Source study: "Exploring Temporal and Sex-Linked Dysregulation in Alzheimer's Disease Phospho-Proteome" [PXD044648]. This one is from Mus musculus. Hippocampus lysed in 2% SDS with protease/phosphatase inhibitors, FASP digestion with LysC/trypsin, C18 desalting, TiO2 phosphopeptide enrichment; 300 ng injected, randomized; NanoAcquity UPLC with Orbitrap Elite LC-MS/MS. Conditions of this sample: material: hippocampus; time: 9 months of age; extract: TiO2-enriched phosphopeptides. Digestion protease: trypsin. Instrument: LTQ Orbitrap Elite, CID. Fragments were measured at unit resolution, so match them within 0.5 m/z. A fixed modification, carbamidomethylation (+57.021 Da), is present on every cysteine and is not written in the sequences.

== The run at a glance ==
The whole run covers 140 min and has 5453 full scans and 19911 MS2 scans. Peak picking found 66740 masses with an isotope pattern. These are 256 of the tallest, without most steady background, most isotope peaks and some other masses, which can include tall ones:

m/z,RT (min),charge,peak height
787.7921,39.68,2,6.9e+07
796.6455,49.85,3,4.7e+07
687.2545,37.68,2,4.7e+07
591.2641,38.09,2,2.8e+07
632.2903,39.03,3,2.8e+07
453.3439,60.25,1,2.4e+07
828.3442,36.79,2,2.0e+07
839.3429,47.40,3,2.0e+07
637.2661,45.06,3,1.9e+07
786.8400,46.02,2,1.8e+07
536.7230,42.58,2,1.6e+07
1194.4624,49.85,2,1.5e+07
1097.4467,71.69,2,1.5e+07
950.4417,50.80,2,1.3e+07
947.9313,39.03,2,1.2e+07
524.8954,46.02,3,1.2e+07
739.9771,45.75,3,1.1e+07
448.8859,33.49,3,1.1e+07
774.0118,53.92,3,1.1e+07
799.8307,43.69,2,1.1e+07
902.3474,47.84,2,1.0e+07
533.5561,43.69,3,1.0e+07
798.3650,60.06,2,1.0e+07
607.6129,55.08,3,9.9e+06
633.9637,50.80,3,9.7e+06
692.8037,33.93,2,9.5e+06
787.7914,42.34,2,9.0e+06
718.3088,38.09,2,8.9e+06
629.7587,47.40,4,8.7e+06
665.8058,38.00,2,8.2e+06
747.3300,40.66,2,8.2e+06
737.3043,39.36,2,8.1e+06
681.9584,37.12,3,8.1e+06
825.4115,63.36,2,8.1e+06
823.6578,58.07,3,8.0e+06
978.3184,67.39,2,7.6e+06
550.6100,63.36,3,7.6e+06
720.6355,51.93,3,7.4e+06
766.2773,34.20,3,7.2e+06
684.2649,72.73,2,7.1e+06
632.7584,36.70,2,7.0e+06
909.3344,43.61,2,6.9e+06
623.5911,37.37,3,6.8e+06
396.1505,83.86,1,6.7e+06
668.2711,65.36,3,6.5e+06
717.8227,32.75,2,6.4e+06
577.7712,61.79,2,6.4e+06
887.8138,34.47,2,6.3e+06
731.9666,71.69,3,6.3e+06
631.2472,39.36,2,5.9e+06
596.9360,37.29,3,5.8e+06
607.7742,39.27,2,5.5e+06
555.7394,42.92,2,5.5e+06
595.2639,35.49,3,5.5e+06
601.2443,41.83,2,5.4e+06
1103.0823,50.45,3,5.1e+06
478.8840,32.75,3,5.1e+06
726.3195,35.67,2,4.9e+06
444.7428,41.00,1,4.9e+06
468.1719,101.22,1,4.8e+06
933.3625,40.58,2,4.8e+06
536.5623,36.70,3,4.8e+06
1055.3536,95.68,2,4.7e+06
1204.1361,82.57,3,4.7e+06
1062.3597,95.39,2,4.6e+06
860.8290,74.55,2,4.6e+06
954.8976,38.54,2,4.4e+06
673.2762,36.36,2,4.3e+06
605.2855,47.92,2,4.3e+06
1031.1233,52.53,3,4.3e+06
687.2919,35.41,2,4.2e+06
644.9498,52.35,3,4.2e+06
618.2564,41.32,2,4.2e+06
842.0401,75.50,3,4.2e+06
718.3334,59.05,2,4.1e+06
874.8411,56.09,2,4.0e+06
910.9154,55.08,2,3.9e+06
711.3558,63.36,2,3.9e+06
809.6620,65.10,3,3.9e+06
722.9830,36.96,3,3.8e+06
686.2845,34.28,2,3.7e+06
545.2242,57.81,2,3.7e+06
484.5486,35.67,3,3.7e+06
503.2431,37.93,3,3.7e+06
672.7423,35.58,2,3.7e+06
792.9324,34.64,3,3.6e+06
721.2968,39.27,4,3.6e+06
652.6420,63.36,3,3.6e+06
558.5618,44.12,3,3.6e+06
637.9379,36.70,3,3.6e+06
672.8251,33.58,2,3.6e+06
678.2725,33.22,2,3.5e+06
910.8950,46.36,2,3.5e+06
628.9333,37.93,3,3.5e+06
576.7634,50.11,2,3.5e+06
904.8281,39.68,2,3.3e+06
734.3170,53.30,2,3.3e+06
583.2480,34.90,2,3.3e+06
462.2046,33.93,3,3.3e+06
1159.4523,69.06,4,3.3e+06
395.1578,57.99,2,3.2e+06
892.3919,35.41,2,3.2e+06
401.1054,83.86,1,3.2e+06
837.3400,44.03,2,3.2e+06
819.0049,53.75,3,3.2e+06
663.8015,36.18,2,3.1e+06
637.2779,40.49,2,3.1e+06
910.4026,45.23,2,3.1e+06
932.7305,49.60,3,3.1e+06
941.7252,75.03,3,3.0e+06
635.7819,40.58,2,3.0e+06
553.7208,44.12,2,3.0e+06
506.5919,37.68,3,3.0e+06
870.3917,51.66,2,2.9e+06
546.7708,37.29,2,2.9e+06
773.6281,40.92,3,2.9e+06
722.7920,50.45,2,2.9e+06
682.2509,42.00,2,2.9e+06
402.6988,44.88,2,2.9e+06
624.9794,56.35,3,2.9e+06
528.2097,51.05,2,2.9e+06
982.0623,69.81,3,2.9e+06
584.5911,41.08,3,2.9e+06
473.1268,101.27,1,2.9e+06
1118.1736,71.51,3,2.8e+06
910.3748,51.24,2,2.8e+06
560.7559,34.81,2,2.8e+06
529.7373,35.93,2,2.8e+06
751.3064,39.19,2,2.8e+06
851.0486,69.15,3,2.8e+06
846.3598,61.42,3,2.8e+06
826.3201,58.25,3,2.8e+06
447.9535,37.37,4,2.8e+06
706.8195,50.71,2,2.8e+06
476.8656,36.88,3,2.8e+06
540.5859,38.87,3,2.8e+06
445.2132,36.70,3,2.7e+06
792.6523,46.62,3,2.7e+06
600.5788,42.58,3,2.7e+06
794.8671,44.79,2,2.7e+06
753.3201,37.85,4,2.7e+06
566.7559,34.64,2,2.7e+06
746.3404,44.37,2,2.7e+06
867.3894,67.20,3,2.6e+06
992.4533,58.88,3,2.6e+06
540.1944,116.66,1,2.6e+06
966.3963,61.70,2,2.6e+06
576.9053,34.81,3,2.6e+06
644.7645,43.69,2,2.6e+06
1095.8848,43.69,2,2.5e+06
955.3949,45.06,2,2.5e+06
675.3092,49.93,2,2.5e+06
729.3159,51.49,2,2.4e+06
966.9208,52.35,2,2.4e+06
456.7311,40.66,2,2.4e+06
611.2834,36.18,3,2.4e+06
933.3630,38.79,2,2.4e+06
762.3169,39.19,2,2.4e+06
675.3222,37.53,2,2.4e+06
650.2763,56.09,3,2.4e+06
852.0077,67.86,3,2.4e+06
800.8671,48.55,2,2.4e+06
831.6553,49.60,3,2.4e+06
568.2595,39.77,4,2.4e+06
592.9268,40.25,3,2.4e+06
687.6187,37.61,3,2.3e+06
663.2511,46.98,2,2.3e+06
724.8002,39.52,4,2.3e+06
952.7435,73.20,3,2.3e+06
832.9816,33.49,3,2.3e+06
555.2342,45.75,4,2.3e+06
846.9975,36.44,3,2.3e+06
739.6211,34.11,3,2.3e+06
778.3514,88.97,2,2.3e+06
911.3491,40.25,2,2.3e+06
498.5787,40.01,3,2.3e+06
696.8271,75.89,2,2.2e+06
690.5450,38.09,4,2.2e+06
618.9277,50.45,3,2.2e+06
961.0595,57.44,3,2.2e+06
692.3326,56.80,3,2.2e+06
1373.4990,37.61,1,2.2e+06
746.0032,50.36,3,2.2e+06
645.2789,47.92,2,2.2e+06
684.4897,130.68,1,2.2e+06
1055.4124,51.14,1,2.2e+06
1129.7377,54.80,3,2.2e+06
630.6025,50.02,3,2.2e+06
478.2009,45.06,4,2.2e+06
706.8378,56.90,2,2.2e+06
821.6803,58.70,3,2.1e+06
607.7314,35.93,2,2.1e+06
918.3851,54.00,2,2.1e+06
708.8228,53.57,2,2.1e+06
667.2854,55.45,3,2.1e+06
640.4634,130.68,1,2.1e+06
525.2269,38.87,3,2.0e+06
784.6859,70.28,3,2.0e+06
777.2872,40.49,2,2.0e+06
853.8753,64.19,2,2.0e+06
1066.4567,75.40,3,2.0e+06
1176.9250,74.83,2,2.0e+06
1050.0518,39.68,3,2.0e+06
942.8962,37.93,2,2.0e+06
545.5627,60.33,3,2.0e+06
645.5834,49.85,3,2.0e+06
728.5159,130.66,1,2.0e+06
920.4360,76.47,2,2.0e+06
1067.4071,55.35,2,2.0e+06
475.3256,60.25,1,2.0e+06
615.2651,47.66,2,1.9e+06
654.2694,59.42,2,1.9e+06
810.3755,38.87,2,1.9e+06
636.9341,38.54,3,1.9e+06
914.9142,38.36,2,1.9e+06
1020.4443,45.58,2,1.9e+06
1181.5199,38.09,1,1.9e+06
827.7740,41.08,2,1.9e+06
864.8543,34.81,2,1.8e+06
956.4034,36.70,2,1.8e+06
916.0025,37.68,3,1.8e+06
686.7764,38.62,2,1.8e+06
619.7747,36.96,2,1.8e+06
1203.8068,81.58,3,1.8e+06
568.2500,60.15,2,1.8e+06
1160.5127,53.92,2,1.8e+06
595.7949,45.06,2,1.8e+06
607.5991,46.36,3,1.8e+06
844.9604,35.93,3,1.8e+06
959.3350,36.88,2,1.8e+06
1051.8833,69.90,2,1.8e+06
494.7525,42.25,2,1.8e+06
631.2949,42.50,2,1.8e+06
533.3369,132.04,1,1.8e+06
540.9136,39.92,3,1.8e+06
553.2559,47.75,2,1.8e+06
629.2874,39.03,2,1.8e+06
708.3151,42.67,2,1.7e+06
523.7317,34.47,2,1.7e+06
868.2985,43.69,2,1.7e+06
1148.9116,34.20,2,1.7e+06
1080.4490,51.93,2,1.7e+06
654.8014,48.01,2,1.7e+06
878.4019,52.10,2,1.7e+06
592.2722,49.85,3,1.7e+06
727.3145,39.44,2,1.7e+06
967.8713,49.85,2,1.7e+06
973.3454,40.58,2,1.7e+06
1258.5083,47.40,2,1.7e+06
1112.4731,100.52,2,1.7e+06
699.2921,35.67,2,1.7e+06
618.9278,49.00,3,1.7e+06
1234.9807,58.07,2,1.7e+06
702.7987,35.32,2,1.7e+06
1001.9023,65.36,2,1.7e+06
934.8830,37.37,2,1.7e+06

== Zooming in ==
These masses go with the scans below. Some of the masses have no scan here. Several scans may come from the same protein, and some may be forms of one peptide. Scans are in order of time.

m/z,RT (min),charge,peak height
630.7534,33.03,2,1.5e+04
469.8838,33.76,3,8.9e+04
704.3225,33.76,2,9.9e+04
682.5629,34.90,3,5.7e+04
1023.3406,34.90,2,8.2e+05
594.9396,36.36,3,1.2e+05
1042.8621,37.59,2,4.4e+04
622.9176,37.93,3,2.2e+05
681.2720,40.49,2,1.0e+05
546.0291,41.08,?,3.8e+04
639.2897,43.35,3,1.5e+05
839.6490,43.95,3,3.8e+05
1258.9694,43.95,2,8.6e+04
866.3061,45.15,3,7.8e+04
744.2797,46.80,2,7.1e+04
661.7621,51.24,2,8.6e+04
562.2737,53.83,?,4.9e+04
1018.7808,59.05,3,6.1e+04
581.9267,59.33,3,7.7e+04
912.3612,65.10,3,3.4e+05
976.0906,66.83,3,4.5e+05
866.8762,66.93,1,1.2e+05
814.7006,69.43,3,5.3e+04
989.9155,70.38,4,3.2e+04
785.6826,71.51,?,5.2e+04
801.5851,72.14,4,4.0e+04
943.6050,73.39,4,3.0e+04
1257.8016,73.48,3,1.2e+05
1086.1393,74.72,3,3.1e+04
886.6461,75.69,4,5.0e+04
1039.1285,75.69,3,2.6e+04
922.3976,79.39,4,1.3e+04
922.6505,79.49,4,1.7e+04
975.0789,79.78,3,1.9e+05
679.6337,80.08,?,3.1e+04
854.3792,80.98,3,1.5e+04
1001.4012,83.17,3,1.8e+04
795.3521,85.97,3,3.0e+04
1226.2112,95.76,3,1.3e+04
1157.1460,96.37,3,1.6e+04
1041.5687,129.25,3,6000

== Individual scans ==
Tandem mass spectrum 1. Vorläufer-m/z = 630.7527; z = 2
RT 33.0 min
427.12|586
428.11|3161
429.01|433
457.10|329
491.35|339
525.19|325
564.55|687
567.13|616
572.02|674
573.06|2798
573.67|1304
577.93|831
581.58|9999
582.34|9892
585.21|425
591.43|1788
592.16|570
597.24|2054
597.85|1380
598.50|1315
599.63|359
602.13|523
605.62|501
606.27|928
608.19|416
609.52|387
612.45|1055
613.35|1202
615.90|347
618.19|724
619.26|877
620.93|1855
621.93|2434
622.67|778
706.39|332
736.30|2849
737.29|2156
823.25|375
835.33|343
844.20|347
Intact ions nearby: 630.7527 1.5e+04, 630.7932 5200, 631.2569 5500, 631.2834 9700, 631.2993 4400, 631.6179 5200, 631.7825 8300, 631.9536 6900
Peptide: S[Phospho]EEEQSSASVK (fairly confident, 90%)
Annotation: y5 = 491.35; y7 = 706.39; y8 = 835.33; b4-98 = 457.10; b5-98 = 585.21; precursor-98^2+ = 581.58; precursor-18^2+ = 621.93

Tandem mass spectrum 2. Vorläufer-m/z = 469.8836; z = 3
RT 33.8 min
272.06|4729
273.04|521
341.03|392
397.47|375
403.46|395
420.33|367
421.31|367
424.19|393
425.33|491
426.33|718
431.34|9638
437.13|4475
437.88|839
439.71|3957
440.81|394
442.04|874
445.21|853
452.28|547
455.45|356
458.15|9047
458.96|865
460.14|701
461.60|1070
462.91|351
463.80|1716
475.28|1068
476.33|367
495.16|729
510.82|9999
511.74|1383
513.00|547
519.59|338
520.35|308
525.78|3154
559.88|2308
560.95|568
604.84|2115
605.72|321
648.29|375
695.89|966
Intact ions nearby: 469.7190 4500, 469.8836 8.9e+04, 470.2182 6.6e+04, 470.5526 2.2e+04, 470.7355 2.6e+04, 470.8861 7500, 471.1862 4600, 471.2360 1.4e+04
Peptide: QASATAPGRES[Phospho]PR (confident, 99%)
Annotation: y2 = 272.06; y7^2+ = 439.71; y8^2+ = 475.28; y9^2+ = 525.78; y11^2+ = 604.84; y8-98^2+ = 426.33; b11-18^2+ = 559.88; precursor-98^3+ = 437.13

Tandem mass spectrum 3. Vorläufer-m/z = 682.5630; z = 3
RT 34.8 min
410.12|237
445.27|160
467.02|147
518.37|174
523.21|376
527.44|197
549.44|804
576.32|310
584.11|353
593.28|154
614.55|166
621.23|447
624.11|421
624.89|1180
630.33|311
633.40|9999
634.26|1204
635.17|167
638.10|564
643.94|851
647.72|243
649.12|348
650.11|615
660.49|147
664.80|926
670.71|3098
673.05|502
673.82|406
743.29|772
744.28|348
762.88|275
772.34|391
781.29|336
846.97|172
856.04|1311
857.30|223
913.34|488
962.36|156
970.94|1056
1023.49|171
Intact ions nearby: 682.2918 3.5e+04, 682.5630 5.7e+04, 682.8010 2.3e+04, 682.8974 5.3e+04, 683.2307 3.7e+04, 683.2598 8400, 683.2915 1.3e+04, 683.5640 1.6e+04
Peptide: EPEEGEDDRDS[Phospho]ANGEDDS (fairly confident, 90%)
Annotation: y14^2+ = 781.29; b11^2+ = 670.71; b13^2+ = 762.88; b15^2+ = 856.04; b16^2+ = 913.34; b17^2+ = 970.94; y8-17 = 857.30; b11-98^2+ = 621.23

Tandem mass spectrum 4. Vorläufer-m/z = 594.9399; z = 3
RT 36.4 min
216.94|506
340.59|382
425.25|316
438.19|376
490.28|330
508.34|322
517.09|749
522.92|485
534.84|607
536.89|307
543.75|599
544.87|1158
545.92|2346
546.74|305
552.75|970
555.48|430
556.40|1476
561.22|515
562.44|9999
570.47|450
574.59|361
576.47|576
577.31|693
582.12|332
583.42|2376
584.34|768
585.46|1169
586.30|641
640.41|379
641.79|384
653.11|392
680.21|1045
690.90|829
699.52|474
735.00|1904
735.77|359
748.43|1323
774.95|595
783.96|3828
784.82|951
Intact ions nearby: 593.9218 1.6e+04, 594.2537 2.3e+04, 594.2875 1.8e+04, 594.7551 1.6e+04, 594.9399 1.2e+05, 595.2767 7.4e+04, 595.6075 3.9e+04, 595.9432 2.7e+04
Peptide: SEADTLPRS[Phospho]GEQERK (tentative, 60%) / SEADT[Phospho]LPRSGEQERK (doubtful, 30%)
Localization is not certain.
Annotation for the first candidate: y10^2+ = 640.41; y11^2+ = 690.90; y12^2+ = 748.43; y13^2+ = 783.96; y9-98^2+ = 534.84; y12-98^2+ = 699.52; y13-98^2+ = 735.00; precursor-98^3+ = 562.44

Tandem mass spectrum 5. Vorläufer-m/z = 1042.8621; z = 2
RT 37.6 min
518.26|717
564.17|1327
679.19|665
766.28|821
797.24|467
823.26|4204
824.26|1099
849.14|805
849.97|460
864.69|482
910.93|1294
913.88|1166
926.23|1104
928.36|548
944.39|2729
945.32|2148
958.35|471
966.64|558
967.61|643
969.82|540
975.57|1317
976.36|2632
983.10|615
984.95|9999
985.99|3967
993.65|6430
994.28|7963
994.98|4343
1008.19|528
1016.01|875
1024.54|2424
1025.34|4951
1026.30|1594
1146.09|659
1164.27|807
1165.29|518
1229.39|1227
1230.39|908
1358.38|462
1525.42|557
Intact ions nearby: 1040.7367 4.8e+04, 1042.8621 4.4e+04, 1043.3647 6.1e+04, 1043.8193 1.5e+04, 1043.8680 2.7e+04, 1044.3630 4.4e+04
Peptide: EEEGDS[Phospho]EGEGYGSDSNTSR (confident, 99%)
Annotation: y5 = 564.17; y6 = 679.19; y7 = 766.28; y8 = 823.26; y12 = 1229.39; y13 = 1358.38; y14 = 1525.42; y16^2+ = 849.14; y17^2+ = 913.88; y17-98^2+ = 864.69; b11-98 = 1164.27; precursor-98^2+ = 994.28; y8 13C = 824.26; b11-98 13C = 1165.29; y12 13C = 1230.39

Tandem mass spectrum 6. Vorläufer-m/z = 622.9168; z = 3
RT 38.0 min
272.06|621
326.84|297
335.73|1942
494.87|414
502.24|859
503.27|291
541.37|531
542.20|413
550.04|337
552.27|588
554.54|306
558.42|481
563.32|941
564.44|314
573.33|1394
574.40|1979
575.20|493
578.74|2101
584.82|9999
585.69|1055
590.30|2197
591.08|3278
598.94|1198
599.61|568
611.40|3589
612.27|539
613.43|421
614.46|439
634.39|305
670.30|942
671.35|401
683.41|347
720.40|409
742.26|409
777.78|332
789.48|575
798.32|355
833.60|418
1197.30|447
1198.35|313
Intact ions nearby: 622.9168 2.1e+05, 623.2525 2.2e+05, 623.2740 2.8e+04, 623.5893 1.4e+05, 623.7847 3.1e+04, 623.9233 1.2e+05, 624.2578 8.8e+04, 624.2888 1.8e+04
Peptide: DKDS[Phospho]SEPDENPATEPR (leaning, 70%) / DKDSS[Phospho]EPDENPATEPR (doubtful, 25%)
Localization is not certain.
Annotation for the first candidate: y2 = 272.06; y4 = 502.24; y5 = 573.33; y6 = 670.30; y6^2+ = 335.73; y10^2+ = 563.32; y15^3+ = 584.82; b6 = 742.26; b10 = 1197.30; b12^2+ = 683.41; y15-18^3+ = 578.74; b10-98^2+ = 550.04; b11-98^2+ = 598.94; b12-98^2+ = 634.39; y4 13C = 503.27; b10 13C = 1198.35

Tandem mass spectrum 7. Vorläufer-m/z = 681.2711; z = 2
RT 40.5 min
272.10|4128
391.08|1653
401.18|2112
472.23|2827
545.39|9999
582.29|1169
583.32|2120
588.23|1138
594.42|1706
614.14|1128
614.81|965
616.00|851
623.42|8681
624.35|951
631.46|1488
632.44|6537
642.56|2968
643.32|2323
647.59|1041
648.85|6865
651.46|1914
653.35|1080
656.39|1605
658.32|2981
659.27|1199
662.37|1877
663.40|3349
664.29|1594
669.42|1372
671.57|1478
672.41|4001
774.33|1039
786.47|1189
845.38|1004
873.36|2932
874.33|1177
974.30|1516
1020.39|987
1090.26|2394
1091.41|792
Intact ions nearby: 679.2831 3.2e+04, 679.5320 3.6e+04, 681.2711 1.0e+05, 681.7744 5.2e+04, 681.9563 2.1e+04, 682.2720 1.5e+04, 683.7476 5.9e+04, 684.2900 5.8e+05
Peptide: SSS[Phospho]FSQGEAEPR (tentative, 50%) / S[Phospho]SSFSQGEAEPR (doubtful, 30%) / SS[Phospho]SFSQGEAEPR (doubtful, 15%)
Localization is not certain.
Annotation for the first candidate: y2 = 272.10; y3 = 401.18; y4 = 472.23; y6 = 658.32; y7 = 786.47; y8 = 873.36; y9 = 1020.39; y10^2+ = 594.42; b10 = 1090.26; y5-18 = 583.32; y10-98^2+ = 545.39; b4-98 = 391.08; precursor-98^2+ = 632.44; precursor-18^2+ = 672.41; y6 13C = 659.27; y8 13C = 874.33; b10 13C = 1091.41

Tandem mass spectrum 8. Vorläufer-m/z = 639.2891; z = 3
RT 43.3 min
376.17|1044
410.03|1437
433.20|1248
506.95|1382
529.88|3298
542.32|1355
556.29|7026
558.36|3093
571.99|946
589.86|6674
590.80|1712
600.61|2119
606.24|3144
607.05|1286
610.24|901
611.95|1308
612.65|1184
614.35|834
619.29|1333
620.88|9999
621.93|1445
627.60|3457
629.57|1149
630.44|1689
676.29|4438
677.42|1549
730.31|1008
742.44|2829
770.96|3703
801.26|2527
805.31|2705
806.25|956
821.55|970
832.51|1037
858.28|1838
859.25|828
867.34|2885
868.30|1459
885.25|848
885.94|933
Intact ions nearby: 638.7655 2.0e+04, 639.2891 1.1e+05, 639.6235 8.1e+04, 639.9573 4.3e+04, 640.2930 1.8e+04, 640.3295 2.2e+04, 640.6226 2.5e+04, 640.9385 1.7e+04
Peptide: HPS[Phospho]SQLAGPGVEGGEGTQK (tentative, 50%) / HPSS[Phospho]QLAGPGVEGGEGTQK (tentative, 50%)
Localization is not certain.
Annotation for the first candidate: y3 = 376.17; y4 = 433.20; y6 = 619.29; y7 = 676.29; y8 = 805.31; y11^2+ = 529.88; y12^2+ = 558.36; b6 = 730.31; b7 = 801.26; b8 = 858.28; b10^2+ = 506.95; b11^2+ = 556.29; b12^2+ = 620.88; b15^2+ = 742.44; b16^2+ = 770.96; b17^2+ = 821.55; b18^2+ = 885.25; b12-98^2+ = 571.99; precursor-98^3+ = 606.24; y7 13C = 677.42; y8 13C = 806.25; b8 13C = 859.25

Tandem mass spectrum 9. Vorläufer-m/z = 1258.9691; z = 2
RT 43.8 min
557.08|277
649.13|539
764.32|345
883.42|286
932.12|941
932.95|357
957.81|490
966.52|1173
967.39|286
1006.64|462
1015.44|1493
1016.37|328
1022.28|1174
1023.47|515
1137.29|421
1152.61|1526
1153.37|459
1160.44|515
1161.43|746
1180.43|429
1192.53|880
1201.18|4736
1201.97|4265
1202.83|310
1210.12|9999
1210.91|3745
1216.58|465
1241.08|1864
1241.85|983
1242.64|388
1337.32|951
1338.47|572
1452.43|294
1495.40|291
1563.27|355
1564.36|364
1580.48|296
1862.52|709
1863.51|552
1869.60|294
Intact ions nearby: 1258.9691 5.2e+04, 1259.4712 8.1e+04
Peptide: N[Deamidated]GS[Phospho]LDSPGKQDAEDEEDEEDEK (fairly confident, 90%)
Annotation: y5 = 649.13; y6 = 764.32; y8 = 1022.28; y9 = 1137.29; y11 = 1337.32; y12 = 1452.43; y13 = 1580.48; y15^2+ = 883.42; y16 = 1862.52; y16^2+ = 932.12; y21^2+ = 1201.18; b11 = 1180.43; b14 = 1495.40; y17-18^2+ = 966.52; y21-98^2+ = 1152.61; y21-18^2+ = 1192.53; b6-98 = 557.08; b12-98 = 1153.37; precursor-98^2+ = 1210.12; y8 13C = 1023.47; y11 13C = 1338.47; y16 13C = 1863.51

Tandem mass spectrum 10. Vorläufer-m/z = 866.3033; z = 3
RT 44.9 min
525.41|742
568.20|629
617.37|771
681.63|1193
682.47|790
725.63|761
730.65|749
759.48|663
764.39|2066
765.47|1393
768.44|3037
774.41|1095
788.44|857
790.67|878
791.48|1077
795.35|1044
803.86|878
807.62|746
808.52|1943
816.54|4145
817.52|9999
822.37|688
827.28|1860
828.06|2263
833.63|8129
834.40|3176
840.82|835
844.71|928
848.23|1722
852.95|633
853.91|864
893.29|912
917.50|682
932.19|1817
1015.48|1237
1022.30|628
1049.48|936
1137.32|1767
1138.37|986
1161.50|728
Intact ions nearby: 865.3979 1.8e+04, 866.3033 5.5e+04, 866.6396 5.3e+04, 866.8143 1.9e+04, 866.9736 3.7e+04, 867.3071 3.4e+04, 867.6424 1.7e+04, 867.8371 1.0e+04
Relative to scan 9, this peptide measures about 79.96 Da heavier. Shared peaks include that scan's y6, y8, y9 and y16^2+.
Peptide: N[Deamidated]GS[Phospho]LDS[Phospho]PGKQDAEDEEDEEDEK (fairly confident, 90%)
Annotation: y6 = 764.39; y7 = 893.29; y8 = 1022.30; y9 = 1137.32; y13^2+ = 790.67; y16^2+ = 932.19; y17^2+ = 1015.48; y21^3+ = 828.06; b5 = 568.20; b13^2+ = 730.65; b14^2+ = 788.44; b15^2+ = 852.95; b16^2+ = 917.50; b20^2+ = 1161.50; b12-98^2+ = 617.37; b13-98^2+ = 681.63; b15-98^2+ = 803.86; precursor-98^3+ = 833.63; y9 13C = 1138.37

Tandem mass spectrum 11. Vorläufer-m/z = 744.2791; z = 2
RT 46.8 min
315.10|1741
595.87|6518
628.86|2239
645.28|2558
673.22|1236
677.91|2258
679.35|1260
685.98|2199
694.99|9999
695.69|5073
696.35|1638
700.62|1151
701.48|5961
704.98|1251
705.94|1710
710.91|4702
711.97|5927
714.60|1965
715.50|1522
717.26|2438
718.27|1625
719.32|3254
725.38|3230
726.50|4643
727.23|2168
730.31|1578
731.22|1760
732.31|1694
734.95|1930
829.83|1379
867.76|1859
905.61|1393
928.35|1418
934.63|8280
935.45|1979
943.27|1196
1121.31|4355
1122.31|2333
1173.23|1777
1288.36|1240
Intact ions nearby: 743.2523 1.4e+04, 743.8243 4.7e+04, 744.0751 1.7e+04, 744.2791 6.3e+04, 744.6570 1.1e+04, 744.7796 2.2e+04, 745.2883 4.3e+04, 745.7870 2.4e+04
Peptide: AQS[Phospho]PCFGDDDPAK (confident, 99%)
Annotation: y3 = 315.10; y7 = 717.26; y10 = 1121.31; y11 = 1288.36; b8 = 943.27; b10 = 1173.23; y11-98^2+ = 595.87; b6-98 = 673.22; b7-98 = 730.31; precursor-98^2+ = 694.99; y10 13C = 1122.31

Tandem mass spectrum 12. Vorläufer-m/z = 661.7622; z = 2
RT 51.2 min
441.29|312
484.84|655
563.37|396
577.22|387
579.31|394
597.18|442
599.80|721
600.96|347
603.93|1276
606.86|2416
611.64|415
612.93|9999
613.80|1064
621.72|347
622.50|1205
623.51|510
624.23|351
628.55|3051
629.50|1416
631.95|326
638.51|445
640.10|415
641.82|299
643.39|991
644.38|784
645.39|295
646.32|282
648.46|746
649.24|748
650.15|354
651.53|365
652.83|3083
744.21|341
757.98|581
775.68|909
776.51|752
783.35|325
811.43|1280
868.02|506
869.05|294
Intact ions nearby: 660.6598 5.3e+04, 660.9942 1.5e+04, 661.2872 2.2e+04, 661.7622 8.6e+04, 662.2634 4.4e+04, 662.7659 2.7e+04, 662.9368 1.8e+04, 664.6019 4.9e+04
Peptide: no confident match

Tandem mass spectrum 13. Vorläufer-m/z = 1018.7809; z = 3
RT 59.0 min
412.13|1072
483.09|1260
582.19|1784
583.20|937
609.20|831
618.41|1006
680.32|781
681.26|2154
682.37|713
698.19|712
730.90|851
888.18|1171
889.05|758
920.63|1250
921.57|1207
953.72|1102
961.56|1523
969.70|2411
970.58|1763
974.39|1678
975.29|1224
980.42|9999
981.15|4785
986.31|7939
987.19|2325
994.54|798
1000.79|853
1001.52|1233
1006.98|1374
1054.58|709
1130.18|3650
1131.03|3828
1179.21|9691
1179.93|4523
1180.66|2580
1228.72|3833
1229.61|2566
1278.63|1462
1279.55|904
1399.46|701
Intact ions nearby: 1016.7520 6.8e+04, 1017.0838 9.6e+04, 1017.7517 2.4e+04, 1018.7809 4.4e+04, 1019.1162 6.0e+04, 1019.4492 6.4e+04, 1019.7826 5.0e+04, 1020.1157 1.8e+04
Peptide: QENGAVVPLQAGDGEEGPAPQPHS[Phospho]PPS[Phospho]TK (tentative, 60%) / QENGAVVPLQAGDGEEGPAPQPHS[Phospho]PPST[Phospho]K (doubtful, 25%) / anything else (doubtful, 15%)
Localization is not certain.
Annotation for the first candidate: y5 = 609.20; y10^2+ = 618.41; y13^2+ = 730.90; y16^2+ = 888.18; y18^2+ = 974.39; y22^2+ = 1179.21; y23^2+ = 1228.72; y27^2+ = 1399.46; b7 = 698.19; y23-98^2+ = 1179.93; b4-17 = 412.13; b5-17 = 483.09; b6-17 = 582.19; b7-18 = 680.32; b7-17 = 681.26; y22-98^2+ or y21^2+ = 1130.18; precursor-98^3+ = 986.31; b7-17 13C = 682.37

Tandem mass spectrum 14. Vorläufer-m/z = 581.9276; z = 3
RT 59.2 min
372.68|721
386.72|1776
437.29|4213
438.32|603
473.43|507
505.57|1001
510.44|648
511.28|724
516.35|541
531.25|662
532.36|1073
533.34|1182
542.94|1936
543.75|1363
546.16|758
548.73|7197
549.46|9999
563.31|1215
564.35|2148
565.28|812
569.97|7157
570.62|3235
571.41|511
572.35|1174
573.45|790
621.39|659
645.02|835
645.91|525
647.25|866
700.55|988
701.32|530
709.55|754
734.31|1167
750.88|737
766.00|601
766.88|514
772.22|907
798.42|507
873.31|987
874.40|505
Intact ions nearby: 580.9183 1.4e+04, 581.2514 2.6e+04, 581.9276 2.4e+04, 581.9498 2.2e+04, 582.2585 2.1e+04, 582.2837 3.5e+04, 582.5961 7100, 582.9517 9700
Peptide: none found

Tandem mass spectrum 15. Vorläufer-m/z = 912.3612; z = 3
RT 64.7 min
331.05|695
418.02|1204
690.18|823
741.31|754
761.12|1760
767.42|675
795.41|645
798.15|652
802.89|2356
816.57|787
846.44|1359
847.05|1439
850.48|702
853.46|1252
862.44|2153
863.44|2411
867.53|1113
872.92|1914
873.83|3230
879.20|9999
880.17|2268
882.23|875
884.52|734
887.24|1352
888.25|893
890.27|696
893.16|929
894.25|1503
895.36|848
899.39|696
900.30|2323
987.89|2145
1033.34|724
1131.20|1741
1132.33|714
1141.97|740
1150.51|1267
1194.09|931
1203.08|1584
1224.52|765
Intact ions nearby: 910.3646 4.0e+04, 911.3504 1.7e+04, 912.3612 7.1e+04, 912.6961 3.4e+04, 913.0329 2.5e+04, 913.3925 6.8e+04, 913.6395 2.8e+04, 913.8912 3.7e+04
Peptide: FDDS[Phospho]DTEQIAEEGDDNLANSASPSK (leaning, 75%) / FDDSDT[Phospho]EQIAEEGDDNLANSASPSK (doubtful, 10%)
Localization is not certain.
Annotation for the first candidate: y3 = 331.05; y4 = 418.02; y7 = 690.18; y15^2+ = 767.42; y16^2+ = 802.89; b7 = 890.27; b9 = 1131.20; b14^2+ = 816.57; b15^2+ = 873.83; b22^2+ = 1203.08; y17-18^2+ = 850.48; b9-98 = 1033.34; b16-98^2+ = 882.23; b21-18^2+ = 1150.51; b6 or y8 = 761.12; y19^2+ or b17^2+ = 987.89; b9 13C = 1132.33

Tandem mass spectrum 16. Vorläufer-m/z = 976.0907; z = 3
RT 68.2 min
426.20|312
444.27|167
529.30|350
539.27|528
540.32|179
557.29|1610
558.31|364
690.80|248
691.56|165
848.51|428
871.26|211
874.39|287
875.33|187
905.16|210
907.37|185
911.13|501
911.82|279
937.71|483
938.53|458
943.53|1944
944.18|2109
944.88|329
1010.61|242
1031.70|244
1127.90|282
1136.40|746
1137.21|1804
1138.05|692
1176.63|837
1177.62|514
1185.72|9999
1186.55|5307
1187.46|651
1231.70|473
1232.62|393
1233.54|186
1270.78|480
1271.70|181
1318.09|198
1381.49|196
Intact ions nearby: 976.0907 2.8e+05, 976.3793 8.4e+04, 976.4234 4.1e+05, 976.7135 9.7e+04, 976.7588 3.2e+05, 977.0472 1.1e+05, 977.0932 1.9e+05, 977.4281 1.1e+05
Peptide: TGDLGIPPNPEDRS[Phospho]PS[Phospho]PEPIYNSEGK (tentative, 50%) / TGDLGIPPNPEDRSPS[Phospho]PEPIYNS[Phospho]EGK (doubtful, 5%) / anything else (tentative, 45%)
Localization is not certain.
Annotation for the first candidate: y17^2+ = 1031.70; y19^2+ = 1137.21; y20^2+ = 1185.72; y22^2+ = 1270.78; b5 = 444.27; b6 = 557.29; y20-98^2+ = 1136.40; y20-18^2+ = 1176.63; b5-18 = 426.20; b6-18 = 539.27; a6 = 529.30; precursor-98^3+ = 943.53; b6-18 13C = 540.32; b6 13C = 558.31

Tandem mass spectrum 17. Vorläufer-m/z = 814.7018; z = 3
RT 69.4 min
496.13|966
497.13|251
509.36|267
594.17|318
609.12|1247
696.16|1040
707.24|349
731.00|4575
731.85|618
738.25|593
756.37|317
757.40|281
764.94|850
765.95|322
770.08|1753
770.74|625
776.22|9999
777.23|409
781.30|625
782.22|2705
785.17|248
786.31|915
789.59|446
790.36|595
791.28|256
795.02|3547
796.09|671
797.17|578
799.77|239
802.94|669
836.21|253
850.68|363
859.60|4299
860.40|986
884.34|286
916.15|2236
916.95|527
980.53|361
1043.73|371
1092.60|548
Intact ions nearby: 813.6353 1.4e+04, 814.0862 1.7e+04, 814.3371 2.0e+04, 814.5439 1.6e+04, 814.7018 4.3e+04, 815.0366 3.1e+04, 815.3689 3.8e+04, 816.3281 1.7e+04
Peptide: EEGS[Phospho]ELEQPFAQATSSVGPDRK (fairly confident, 90%)
Annotation: y12^2+ = 609.12; y14^2+ = 731.00; y15^2+ = 795.02; y16^2+ = 859.60; y17^2+ = 916.15; y18^2+ = 980.53; y20^2+ = 1092.60; y20-98^2+ = 1043.73; y20-98^3+ = 696.16; b5-18 = 594.17; b6-18 = 707.24; b7-98 = 756.37; b7-18 = 836.21; b8-98 = 884.34; y15-18^2+ or y15-17^2+ = 786.31; precursor-98^3+ = 782.22

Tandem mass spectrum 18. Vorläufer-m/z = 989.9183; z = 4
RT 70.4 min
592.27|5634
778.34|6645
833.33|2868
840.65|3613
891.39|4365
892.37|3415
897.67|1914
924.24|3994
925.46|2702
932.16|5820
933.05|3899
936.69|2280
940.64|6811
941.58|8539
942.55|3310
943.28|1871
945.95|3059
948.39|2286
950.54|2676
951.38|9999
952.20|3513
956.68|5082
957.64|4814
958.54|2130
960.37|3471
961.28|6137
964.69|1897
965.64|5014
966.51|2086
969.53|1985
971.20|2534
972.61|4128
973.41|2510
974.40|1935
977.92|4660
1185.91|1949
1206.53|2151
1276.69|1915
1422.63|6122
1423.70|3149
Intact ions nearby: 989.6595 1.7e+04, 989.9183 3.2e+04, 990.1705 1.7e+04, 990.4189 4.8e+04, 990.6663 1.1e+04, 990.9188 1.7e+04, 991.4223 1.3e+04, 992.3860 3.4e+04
Peptide: APSPEPPTEEVAAETNST[Phospho]PDDLEAQDALS[Phospho]PETTEEK with an M+1 precursor (doubtful, 15%) / AASGITNQMSIDELSPCEEEAPSSPAEDEHNQNGNLD (doubtful, 15%) / APS[Phospho]PEPPTEEVAAETNSTPDDLEAQDALS[Phospho]PETTEEK with an M+1 precursor (doubtful, 10%) / APSPEPPTEEVAAETNS[Phospho]TPDDLEAQDALS[Phospho]PETTEEK with an M+1 precursor (doubtful, 10%) / anything else (tentative, 50%)
Annotation for the first candidate: y7 = 833.33; b13 = 1276.69; precursor-98^4+ = 965.64

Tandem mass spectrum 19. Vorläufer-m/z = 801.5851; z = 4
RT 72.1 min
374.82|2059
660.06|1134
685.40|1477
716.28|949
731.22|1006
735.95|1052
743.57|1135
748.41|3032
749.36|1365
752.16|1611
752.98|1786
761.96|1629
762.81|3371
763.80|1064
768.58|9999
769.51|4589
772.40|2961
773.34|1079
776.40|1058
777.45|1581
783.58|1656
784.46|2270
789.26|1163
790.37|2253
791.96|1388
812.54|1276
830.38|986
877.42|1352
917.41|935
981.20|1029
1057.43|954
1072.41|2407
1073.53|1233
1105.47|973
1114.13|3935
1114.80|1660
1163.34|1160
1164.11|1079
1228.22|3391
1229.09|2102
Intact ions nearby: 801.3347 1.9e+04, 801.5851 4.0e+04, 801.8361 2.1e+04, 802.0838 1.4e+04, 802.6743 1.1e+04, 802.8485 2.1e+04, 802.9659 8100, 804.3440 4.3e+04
Peptide: LGEESKEPLS[Phospho]DEDEEDNDDVEPISEFR with an M+1 precursor (tentative, 50%) / LGEES[Phospho]KEPLSDEDEEDNDDVEPISEFR with an M+1 precursor (doubtful, 10%) / anything else (tentative, 40%)
Localization is not certain.
Annotation for the first candidate: y6 = 748.41; y6^2+ = 374.82; y7 = 877.42; b19^2+ = 1114.13; b20^2+ = 1163.34; b21^2+ = 1228.22; b20-98^2+ = 1114.80; y6 13C = 749.36

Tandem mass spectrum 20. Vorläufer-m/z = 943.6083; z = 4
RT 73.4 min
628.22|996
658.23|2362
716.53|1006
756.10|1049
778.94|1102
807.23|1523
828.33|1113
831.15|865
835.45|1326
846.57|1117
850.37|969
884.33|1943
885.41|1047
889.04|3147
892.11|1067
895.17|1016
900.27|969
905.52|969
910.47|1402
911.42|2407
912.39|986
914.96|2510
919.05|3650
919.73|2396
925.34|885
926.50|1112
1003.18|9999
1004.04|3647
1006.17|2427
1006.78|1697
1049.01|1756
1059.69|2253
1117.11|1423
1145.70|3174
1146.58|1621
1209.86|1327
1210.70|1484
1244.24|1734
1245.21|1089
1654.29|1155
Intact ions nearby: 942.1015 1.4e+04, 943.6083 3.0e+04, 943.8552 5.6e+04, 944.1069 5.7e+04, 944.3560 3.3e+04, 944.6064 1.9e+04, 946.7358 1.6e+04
Peptide: MES[Phospho]EAGADDS[Phospho]AEEGDLLDDDDNEDRGDDQLELK (fairly confident, 90%)
Annotation: y12^2+ = 716.53; y15^2+ = 889.04; y17^2+ = 1003.18; y18^2+ = 1059.69; y19^2+ = 1117.11; y20^2+ = 1145.70; y21^2+ = 1209.86; y21^3+ = 807.23; y22^3+ = 850.37; y26^3+ = 1006.17; y28^3+ = 1049.01; b5 = 628.22; b7 = 756.10; b15 = 1654.29; b16^2+ = 884.33; b7-98 = 658.23; b16-98^2+ = 835.45; b17-98^2+ = 892.11; b19-98^2+ = 1006.78; precursor-98^4+ = 919.05

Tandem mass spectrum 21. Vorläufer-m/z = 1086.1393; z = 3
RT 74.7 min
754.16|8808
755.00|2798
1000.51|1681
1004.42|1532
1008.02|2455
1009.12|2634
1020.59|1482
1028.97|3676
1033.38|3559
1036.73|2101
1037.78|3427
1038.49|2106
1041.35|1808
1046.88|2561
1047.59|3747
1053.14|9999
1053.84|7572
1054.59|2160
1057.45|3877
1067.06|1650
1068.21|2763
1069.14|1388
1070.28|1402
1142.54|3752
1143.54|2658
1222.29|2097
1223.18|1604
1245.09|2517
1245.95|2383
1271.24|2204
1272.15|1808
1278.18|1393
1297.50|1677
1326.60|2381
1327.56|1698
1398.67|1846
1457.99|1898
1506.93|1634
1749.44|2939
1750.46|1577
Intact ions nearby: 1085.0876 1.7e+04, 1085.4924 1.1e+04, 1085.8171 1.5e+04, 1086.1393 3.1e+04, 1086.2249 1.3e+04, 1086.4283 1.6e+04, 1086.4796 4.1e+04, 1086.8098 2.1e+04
Peptide: CYSVQEPS[Phospho]EDSEEEPPAVPVVVAESQSAR with an M+1 precursor (doubtful, 25%) / CYSVQEPSEDS[Phospho]EEEPPAVPVVVAESQSAR with an M+1 precursor (doubtful, 20%) / CYS[Phospho]VQEPSEDSEEEPPAVPVVVAESQSAR with an M+1 precursor (doubtful, 10%) / anything else (tentative, 45%)
Localization is not certain.
Annotation for the first candidate: y11 = 1142.54; y15 = 1506.93; y15^2+ = 754.16; y23^2+ = 1245.09; b14 = 1749.44; b17^2+ = 1008.02; b18^2+ = 1057.45; precursor-98^3+ = 1053.14; y11 13C = 1143.54; b14 13C = 1750.46

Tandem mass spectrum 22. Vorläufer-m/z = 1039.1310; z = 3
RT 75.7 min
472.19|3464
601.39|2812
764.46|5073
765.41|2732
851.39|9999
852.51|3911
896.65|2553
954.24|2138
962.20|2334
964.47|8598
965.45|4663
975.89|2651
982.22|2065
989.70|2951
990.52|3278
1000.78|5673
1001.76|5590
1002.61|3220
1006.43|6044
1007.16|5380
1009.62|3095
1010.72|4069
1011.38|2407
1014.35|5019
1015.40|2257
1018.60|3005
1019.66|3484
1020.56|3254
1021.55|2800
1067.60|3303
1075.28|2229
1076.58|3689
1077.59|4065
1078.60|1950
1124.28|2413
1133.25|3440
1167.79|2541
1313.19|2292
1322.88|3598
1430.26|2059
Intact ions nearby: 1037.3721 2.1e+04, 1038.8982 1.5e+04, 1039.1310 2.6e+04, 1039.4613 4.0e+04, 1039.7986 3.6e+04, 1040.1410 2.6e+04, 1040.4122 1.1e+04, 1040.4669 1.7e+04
Peptide: EQS[Phospho]EQETSDPERGQEDLILSYEPVTR (tentative, 55%) / EQSEQETS[Phospho]DPERGQEDLILSYEPVTR (doubtful, 20%) / EQSEQET[Phospho]SDPERGQEDLILSYEPVTR (doubtful, 10%)
Localization is not certain.
Annotation for the first candidate: y4 = 472.19; y5 = 601.39; y6 = 764.46; y7 = 851.39; y8 = 964.47; y9 = 1077.59; b17^2+ = 1019.66; b18^2+ = 1076.58; b19^2+ = 1133.25; b22^2+ = 1322.88; b8-17 = 982.22; b16-18^2+ = 954.24; b18-18^2+ = 1067.60; b17-17^2+ or b17-18^2+ = 1011.38; b19-18^2+ or b19-17^2+ = 1124.28; b20-18^2+ or b20-17^2+ = 1167.79; precursor-98^3+ = 1006.43; y6 13C = 765.41; y7 13C = 852.51; y8 13C = 965.45; y9 13C = 1078.60

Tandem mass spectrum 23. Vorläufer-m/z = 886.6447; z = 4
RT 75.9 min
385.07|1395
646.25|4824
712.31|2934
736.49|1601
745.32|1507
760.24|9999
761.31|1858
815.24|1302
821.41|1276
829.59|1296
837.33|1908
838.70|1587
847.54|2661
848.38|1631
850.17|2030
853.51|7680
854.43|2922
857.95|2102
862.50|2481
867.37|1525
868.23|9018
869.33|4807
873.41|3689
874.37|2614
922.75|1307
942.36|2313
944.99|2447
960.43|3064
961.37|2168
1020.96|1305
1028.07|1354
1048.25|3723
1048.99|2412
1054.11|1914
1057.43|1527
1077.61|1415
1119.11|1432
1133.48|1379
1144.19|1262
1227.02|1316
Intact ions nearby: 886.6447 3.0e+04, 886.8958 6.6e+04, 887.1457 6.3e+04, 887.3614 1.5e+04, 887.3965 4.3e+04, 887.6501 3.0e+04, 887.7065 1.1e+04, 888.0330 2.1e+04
Peptide: AELAPETTET[Phospho]PVET[Phospho]PETVQATDLSLNPEEGSK (tentative, 50%) / AELAPETT[Phospho]ET[Phospho]PVETPETVQATDLSLNPEEGSK (doubtful, 5%) / AELAPETTET[Phospho]PVETPET[Phospho]VQATDLSLNPEEGSK (doubtful, 5%) / AELAPETT[Phospho]ETPVET[Phospho]PETVQATDLSLNPEEGSK (doubtful, 5%) / anything else (doubtful, 35%)
Localization is not certain.
Annotation for the first candidate: y6 = 646.25; y7 = 760.24; y8 = 873.41; y9 = 960.43; y19^2+ = 1048.25; b4 = 385.07; b7 = 712.31; b9 = 942.36; b20-18^2+ = 1119.11; b22-18^2+ = 1227.02; precursor-98^4+ = 862.50; y7 13C = 761.31; y8 13C = 874.37; y9 13C = 961.37

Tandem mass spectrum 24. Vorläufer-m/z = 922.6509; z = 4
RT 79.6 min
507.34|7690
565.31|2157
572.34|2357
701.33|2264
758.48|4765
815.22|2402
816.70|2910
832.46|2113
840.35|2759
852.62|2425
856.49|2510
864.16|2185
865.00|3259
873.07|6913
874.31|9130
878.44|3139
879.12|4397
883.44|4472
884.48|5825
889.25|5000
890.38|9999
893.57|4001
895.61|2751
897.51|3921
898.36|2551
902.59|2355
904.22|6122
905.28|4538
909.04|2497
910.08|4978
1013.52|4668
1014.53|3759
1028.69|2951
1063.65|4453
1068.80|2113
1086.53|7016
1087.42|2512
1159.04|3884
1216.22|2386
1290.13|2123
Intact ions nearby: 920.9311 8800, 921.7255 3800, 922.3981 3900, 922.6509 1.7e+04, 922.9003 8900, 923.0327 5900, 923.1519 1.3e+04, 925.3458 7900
Peptide: EVDPSTGELQSLQMPES[Phospho]EGPSS[Phospho]LDPSQEGPTGLK with an M+1 precursor (doubtful, 15%) / EVDPSTGELQSLQMPESEGPS[Phospho]S[Phospho]LDPSQEGPTGLK with an M+1 precursor (doubtful, 15%) / EVDPSTGELQSLQMPES[Phospho]EGPS[Phospho]SLDPSQEGPTGLK with an M+1 precursor (doubtful, 5%) / anything else (leaning, 65%)
Localization is not certain.
Annotation for the first candidate: y6 = 572.34; y7 = 701.33; y10 = 1013.52; y10^2+ = 507.34; y17^2+ = 890.38; y20^2+ = 1086.53; y22^2+ = 1216.22; b8 = 815.22; y10 13C = 1014.53

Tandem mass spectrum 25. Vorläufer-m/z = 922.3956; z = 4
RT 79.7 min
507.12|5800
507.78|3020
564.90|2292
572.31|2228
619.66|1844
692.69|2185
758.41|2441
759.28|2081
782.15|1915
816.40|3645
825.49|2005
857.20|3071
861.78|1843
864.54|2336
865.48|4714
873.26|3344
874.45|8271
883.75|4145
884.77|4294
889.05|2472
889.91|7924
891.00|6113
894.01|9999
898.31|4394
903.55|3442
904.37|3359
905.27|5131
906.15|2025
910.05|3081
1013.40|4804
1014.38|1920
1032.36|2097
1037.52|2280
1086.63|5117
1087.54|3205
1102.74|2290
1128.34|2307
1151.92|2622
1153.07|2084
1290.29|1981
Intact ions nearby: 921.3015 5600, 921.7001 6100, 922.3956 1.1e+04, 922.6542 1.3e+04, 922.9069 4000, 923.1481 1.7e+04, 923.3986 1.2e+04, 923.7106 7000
Peptide: EVDPSTGELQSLQMPESEGPS[Phospho]S[Phospho]LDPSQEGPTGLK (doubtful, 35%) / EVDPSTGELQSLQMPES[Phospho]EGPS[Phospho]SLDPSQEGPTGLK (doubtful, 10%) / EVDPSTGELQSLQMPES[Phospho]EGPSS[Phospho]LDPSQEGPTGLK (doubtful, 10%) / anything else (tentative, 45%)
Localization is not certain.
Annotation for the first candidate: y6 = 572.31; y10 = 1013.40; y11 = 1128.34; y11^2+ = 564.90; y16^2+ = 865.48; y20^2+ = 1086.63; y21^2+ = 1151.92; b14^2+ = 758.41; y20-98^2+ = 1037.52; precursor-98^4+ = 898.31; y10 13C = 1014.38

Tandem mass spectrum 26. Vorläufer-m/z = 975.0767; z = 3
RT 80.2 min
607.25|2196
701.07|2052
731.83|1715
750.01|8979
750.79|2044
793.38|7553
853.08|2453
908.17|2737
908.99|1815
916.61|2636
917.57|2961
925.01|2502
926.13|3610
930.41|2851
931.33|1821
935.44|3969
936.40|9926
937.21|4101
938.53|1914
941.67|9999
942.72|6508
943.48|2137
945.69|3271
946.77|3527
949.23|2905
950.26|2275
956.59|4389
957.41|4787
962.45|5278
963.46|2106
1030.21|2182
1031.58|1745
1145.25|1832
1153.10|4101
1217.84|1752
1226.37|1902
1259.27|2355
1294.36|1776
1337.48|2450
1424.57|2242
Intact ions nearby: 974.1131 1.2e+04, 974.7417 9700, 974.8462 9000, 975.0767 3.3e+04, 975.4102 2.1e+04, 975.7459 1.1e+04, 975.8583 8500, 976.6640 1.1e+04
Peptide: GYSYFTGSS[Phospho]PPLSPSTPSESPTFS[Phospho]PGK with an M+1 precursor (doubtful, 15%) / GYSYFTGSS[Phospho]PPLSPSTPSES[Phospho]PTFSPGK with an M+1 precursor (doubtful, 10%) / GYSYFT[Phospho]GSSPPLSPSTPSESPTFS[Phospho]PGK with an M+1 precursor (doubtful, 5%) / GYSYFTGS[Phospho]SPPLSPSTPSESPTFS[Phospho]PGK with an M+1 precursor (doubtful, 5%) / anything else (leaning, 65%)
Localization is not certain.
Annotation for the first candidate: y11^2+ = 607.25; y14^2+ = 750.01; y15^2+ = 793.38; y18^2+ = 946.77; y22^2+ = 1153.10; y23^2+ = 1226.37; b9 = 1030.21; b12 = 1337.48; b13 = 1424.57; y24-98^2+ = 1259.27; y14-98^2+ or y13^2+ = 701.07

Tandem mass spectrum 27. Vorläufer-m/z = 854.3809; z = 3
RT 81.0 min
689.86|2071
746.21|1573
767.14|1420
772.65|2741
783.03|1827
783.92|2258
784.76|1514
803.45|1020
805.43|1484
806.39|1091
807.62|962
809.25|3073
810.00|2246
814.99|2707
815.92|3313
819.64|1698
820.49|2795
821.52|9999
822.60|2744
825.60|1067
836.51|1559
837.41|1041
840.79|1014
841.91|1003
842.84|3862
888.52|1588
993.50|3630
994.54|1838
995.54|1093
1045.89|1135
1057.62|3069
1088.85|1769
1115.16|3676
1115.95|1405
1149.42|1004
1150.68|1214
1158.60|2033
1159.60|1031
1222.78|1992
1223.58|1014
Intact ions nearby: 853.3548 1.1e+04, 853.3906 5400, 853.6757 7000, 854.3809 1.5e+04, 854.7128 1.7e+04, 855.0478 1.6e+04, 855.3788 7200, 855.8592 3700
Peptide: [Gln->pyro-Glu]-QGGASQSDKT[Phospho]PEELFHPLGADSQV (tentative, 50%) / [Gln->pyro-Glu]-QGGAS[Phospho]QSDKTPEELFHPLGADSQV (doubtful, 20%) / [Gln->pyro-Glu]-QGGASQS[Phospho]DKTPEELFHPLGADSQV (doubtful, 20%)
Localization is not certain.
Annotation for the first candidate: b13^2+ = 689.86; b14^2+ = 746.21; b16^2+ = 888.52; b18^2+ = 993.50; b20^2+ = 1057.62; b21^2+ = 1115.16; b22^2+ = 1158.60; b23^2+ = 1222.78; precursor-98^3+ = 821.52

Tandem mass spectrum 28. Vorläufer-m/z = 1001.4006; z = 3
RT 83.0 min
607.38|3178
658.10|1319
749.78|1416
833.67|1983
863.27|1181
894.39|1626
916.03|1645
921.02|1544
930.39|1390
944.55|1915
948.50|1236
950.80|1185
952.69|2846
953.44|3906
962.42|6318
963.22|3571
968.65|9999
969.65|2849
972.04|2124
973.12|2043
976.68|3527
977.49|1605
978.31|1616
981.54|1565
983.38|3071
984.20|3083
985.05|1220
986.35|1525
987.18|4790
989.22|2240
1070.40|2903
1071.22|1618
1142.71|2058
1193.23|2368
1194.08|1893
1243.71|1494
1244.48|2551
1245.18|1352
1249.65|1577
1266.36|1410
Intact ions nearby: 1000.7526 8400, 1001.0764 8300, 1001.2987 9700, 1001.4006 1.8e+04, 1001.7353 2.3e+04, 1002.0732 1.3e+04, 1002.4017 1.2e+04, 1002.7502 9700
Peptide: GYSYFTGSS[Phospho]PPLS[Phospho]PSTPSESPTFS[Phospho]PGK (tentative, 45%) / GYSYFTGSS[Phospho]PPLS[Phospho]PSTPSES[Phospho]PTFSPGK (doubtful, 20%) / anything else (doubtful, 35%)
Localization is not certain.
Annotation for the first candidate: y11^2+ = 607.38; y14^2+ = 749.78; y15^2+ = 833.67; y18^2+ = 987.18; y19^2+ = 1070.40; y21^2+ = 1142.71; y22^2+ = 1193.23; y23^2+ = 1266.36; b8 = 863.27; precursor-98^3+ = 968.65

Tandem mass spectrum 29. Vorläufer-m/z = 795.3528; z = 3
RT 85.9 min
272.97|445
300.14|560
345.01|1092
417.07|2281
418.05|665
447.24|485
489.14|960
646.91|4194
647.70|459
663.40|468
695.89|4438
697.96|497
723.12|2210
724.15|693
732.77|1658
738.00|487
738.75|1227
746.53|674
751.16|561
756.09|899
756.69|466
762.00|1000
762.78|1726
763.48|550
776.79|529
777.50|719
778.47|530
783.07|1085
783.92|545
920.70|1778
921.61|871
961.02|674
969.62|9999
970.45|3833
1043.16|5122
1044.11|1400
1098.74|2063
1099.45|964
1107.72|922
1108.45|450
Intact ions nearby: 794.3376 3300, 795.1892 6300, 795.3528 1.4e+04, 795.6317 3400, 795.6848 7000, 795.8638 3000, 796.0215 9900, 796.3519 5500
Peptide: GIEFPM[Oxidation]ADLDALS[Phospho]PIHT[Phospho]PQR (fairly confident, 90%)
Annotation: y11^2+ = 697.96; y16^2+ = 969.62; y16^3+ = 646.91; y17^2+ = 1043.16; y17^3+ = 695.89; y18^2+ = 1107.72; y18^3+ = 738.75; b3 = 300.14; b4 = 447.24; b14^2+ = 777.50; y18-18^2+ = 1098.74; y16-98^2+ or y15^2+ = 920.70

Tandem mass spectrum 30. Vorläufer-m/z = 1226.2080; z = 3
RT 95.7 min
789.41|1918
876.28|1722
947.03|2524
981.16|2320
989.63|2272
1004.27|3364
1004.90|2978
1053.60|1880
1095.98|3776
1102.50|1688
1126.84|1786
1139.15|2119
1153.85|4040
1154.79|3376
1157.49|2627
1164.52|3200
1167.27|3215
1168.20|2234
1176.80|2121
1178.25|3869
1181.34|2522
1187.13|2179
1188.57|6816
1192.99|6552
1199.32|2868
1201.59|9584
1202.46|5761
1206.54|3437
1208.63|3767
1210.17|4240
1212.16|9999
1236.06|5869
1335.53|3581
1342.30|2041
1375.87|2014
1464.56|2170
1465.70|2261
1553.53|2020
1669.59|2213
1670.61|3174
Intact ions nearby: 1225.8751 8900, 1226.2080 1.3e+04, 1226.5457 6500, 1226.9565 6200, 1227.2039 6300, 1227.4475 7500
Peptide: ELEQM[Oxidation]DVS[Phospho]SEVNIVNPFALEPTTLDNEDSDTK with an M+1 precursor (doubtful, 30%) / ELEQM[Oxidation]DVSS[Phospho]EVNIVNPFALEPTTLDNEDSDTK with an M+1 precursor (doubtful, 30%) / ELEQM[Oxidation]DVS[Phospho]SEVN[Deamidated]IVNPFALEPTTLDNEDSDTK (doubtful, 20%) / ELEQM[Oxidation]DVS[Phospho]SEVNIVN[Deamidated]PFALEPTTLDNEDSDTK (doubtful, 5%) / anything else (doubtful, 15%)
Annotation for the first candidate: y12 = 1335.53; y13 = 1464.56; y14^2+ = 789.41; y17^2+ = 947.03; y18^2+ = 1004.27; y19^2+ = 1053.60; y21^2+ = 1167.27; b14 = 1669.59; b13-17 = 1553.53; precursor-98^3+ = 1192.99; y13 13C = 1465.70

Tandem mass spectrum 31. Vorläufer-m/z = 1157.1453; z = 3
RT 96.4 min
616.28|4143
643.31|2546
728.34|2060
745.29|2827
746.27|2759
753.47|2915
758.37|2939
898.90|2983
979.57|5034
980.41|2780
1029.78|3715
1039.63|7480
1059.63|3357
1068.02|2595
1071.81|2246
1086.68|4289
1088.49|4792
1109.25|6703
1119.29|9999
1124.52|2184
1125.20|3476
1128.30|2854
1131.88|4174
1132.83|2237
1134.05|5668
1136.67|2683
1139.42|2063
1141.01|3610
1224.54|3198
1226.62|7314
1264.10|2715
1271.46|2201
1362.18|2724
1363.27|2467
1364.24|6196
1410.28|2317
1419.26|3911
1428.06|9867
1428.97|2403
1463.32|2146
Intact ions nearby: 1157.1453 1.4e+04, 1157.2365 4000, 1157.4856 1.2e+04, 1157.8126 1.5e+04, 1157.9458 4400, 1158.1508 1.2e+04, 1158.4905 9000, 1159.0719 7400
Peptide: DTVNNVDTS[Phospho]SSDFTMLQEMEEASLEPENEK (doubtful, 15%) / DTVNNVDTSSS[Phospho]DFTMLQEMEEASLEPENEK (doubtful, 10%) / DTVNNVDTSS[Phospho]SDFTMLQEMEEASLEPENEK (doubtful, 10%) / DTVNNVDT[Phospho]SSSDFTMLQEMEEASLEPENEK (doubtful, 5%) / anything else (tentative, 60%)
Localization is not certain.
Annotation for the first candidate: y5 = 616.28; y6 = 745.29; b6 = 643.31; b7 = 758.37; b25^2+ = 1428.06; y6-17 = 728.34; precursor-98^3+ = 1124.52

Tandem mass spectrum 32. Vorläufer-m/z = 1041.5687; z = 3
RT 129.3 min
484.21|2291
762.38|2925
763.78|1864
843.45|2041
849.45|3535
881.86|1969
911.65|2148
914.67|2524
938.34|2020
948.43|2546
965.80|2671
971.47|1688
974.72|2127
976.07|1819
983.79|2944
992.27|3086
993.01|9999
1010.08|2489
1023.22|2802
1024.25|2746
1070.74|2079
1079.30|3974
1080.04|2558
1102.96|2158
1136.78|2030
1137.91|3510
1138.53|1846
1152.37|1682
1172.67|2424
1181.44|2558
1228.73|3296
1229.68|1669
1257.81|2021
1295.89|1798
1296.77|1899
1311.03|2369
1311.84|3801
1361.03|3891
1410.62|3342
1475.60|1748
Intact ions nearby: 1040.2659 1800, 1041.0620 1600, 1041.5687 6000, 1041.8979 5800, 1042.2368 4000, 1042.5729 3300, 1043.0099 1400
Peptide: AGVQQPVYATIGSGIVNTAFTVVSLFVVER (tentative, 60%) / anything else (tentative, 40%)
Annotation: y6 = 762.38; y7 = 849.45; y8 = 948.43; b5 = 484.21; b8 = 843.45; b19^2+ = 914.67; b23^2+ = 1137.91; b24^2+ = 1181.44; b27^2+ = 1361.03; b28^2+ = 1410.62; b22-18^2+ = 1079.30; b25-18^2+ = 1228.73

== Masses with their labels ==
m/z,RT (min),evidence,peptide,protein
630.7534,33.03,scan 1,S[Phospho]EEEQSSASVK,Hnrnpc
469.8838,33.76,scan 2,QASATAPGRES[Phospho]PR,Bsn
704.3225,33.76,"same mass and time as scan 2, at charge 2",QASATAPGRES[Phospho]PR,Bsn
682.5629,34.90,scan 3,EPEEGEDDRDS[Phospho]ANGEDDS,Hnrnpc
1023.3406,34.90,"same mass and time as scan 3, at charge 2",EPEEGEDDRDS[Phospho]ANGEDDS,Hnrnpc
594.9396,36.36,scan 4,SEADTLPRS[Phospho]GEQERK (site uncertain),Hepacam
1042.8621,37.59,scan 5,EEEGDS[Phospho]EGEGYGSDSNTSR,Tex2
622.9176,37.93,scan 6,DKDS[Phospho]SEPDENPATEPR (site uncertain),Hepacam
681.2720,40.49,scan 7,SSS[Phospho]FSQGEAEPR (site uncertain),Speg
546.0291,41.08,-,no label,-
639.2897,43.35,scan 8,HPS[Phospho]SQLAGPGVEGGEGTQK (site uncertain),Prrt2
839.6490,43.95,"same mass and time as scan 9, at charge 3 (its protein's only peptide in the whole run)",N[Deamidated]GS[Phospho]LDSPGKQDAEDEEDEEDEK,Nudc (rests on one peptide)
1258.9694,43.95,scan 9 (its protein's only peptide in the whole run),N[Deamidated]GS[Phospho]LDSPGKQDAEDEEDEEDEK,Nudc (rests on one peptide)
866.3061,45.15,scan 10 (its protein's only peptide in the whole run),N[Deamidated]GS[Phospho]LDS[Phospho]PGKQDAEDEEDEEDEK,Nudc (rests on one peptide)
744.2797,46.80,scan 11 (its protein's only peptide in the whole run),AQS[Phospho]PCFGDDDPAK,Scrn1 (rests on one peptide)
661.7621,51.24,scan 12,no label,-
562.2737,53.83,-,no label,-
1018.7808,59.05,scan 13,QENGAVVPLQAGDGEEGPAPQPHS[Phospho]PPS[Phospho]TK (site uncertain),Prrt2
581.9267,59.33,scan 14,no label,-
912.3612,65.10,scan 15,FDDS[Phospho]DTEQIAEEGDDNLANSASPSK (site uncertain),Pikfyve
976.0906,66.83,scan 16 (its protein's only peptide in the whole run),TGDLGIPPNPEDRS[Phospho]PS[Phospho]PEPIYNSEGK (uncertain),"Sf1, if the peptide is right (rests on one peptide)"
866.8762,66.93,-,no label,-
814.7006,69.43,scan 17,EEGS[Phospho]ELEQPFAQATSSVGPDRK,Safb (or a close relative)
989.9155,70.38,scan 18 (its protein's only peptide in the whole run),APSPEPPTEEVAAETNST[Phospho]PDDLEAQDALS[Phospho]PETTEEK with an M+1 precursor (only a guess),"Nckipsd, if the peptide is right (rests on one peptide)"
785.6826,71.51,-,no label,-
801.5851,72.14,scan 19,LGEESKEPLS[Phospho]DEDEEDNDDVEPISEFR with an M+1 precursor (only a guess),"Clns1a, if the peptide is right"
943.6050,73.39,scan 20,MES[Phospho]EAGADDS[Phospho]AEEGDLLDDDDNEDRGDDQLELK,Hnrnpc
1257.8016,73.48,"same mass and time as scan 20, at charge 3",MES[Phospho]EAGADDS[Phospho]AEEGDLLDDDDNEDRGDDQLELK,Hnrnpc
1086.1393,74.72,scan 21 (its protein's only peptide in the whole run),CYSVQEPS[Phospho]EDSEEEPPAVPVVVAESQSAR with an M+1 precursor (only a guess),"Aatk, if the peptide is right (rests on one peptide)"
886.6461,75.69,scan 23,AELAPETTET[Phospho]PVET[Phospho]PETVQATDLSLNPEEGSK (uncertain),"Prrt2, if the peptide is right"
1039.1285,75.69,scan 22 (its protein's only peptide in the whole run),EQS[Phospho]EQETSDPERGQEDLILSYEPVTR (site uncertain),Dlg2 (rests on one peptide)
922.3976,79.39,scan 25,EVDPSTGELQSLQMPESEGPS[Phospho]S[Phospho]LDPSQEGPTGLK (only a guess),"Sqstm1, if the peptide is right"
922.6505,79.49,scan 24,EVDPSTGELQSLQMPES[Phospho]EGPSS[Phospho]LDPSQEGPTGLK with an M+1 precursor (only a guess),"Sqstm1, if the peptide is right"
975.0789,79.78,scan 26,GYSYFTGSS[Phospho]PPLSPSTPSESPTFS[Phospho]PGK with an M+1 precursor (only a guess),"Bsn, if the peptide is right"
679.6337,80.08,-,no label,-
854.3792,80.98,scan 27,[Gln->pyro-Glu]-QGGASQSDKT[Phospho]PEELFHPLGADSQV (site uncertain),Slc2a1
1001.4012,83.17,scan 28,GYSYFTGSS[Phospho]PPLS[Phospho]PSTPSESPTFS[Phospho]PGK (only a guess),"Bsn, if the peptide is right"
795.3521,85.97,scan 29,GIEFPM[Oxidation]ADLDALS[Phospho]PIHT[Phospho]PQR,Tom1l2
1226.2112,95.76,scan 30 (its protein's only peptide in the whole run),ELEQM[Oxidation]DVS[Phospho]SEVNIVNPFALEPTTLDNEDSDTK with an M+1 precursor (modification uncertain),Slc1a1 (rests on one peptide)
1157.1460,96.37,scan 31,DTVNNVDTS[Phospho]SSDFTMLQEMEEASLEPENEK (only a guess),"Safb, if the peptide is right"
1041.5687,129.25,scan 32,AGVQQPVYATIGSGIVNTAFTVVSLFVVER (uncertain),"Slc2a1, if the peptide is right"

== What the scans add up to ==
- Scans 1, 3 and 20: 3 peptides of Heterogeneous nuclear ribonucleoproteins C1/C2 (Hnrnpc, Q9Z204). These scans cover residues 241-251, 259-291 and 296-313 of its 313 residues.
- Scans 4 and 6: 2 peptides of Hepatic and glial cell adhesion molecule (Hepacam, Q640R3). These scans cover residues 293-307 and 317-332 of its 418 residues.
- Scans 8 and 13: 2 peptides of Proline-rich transmembrane protein 2 (Prrt2, E9PUL5). These scans cover residues 185-213 and 252-270 of its 346 residues. Scan 23 may belong here too.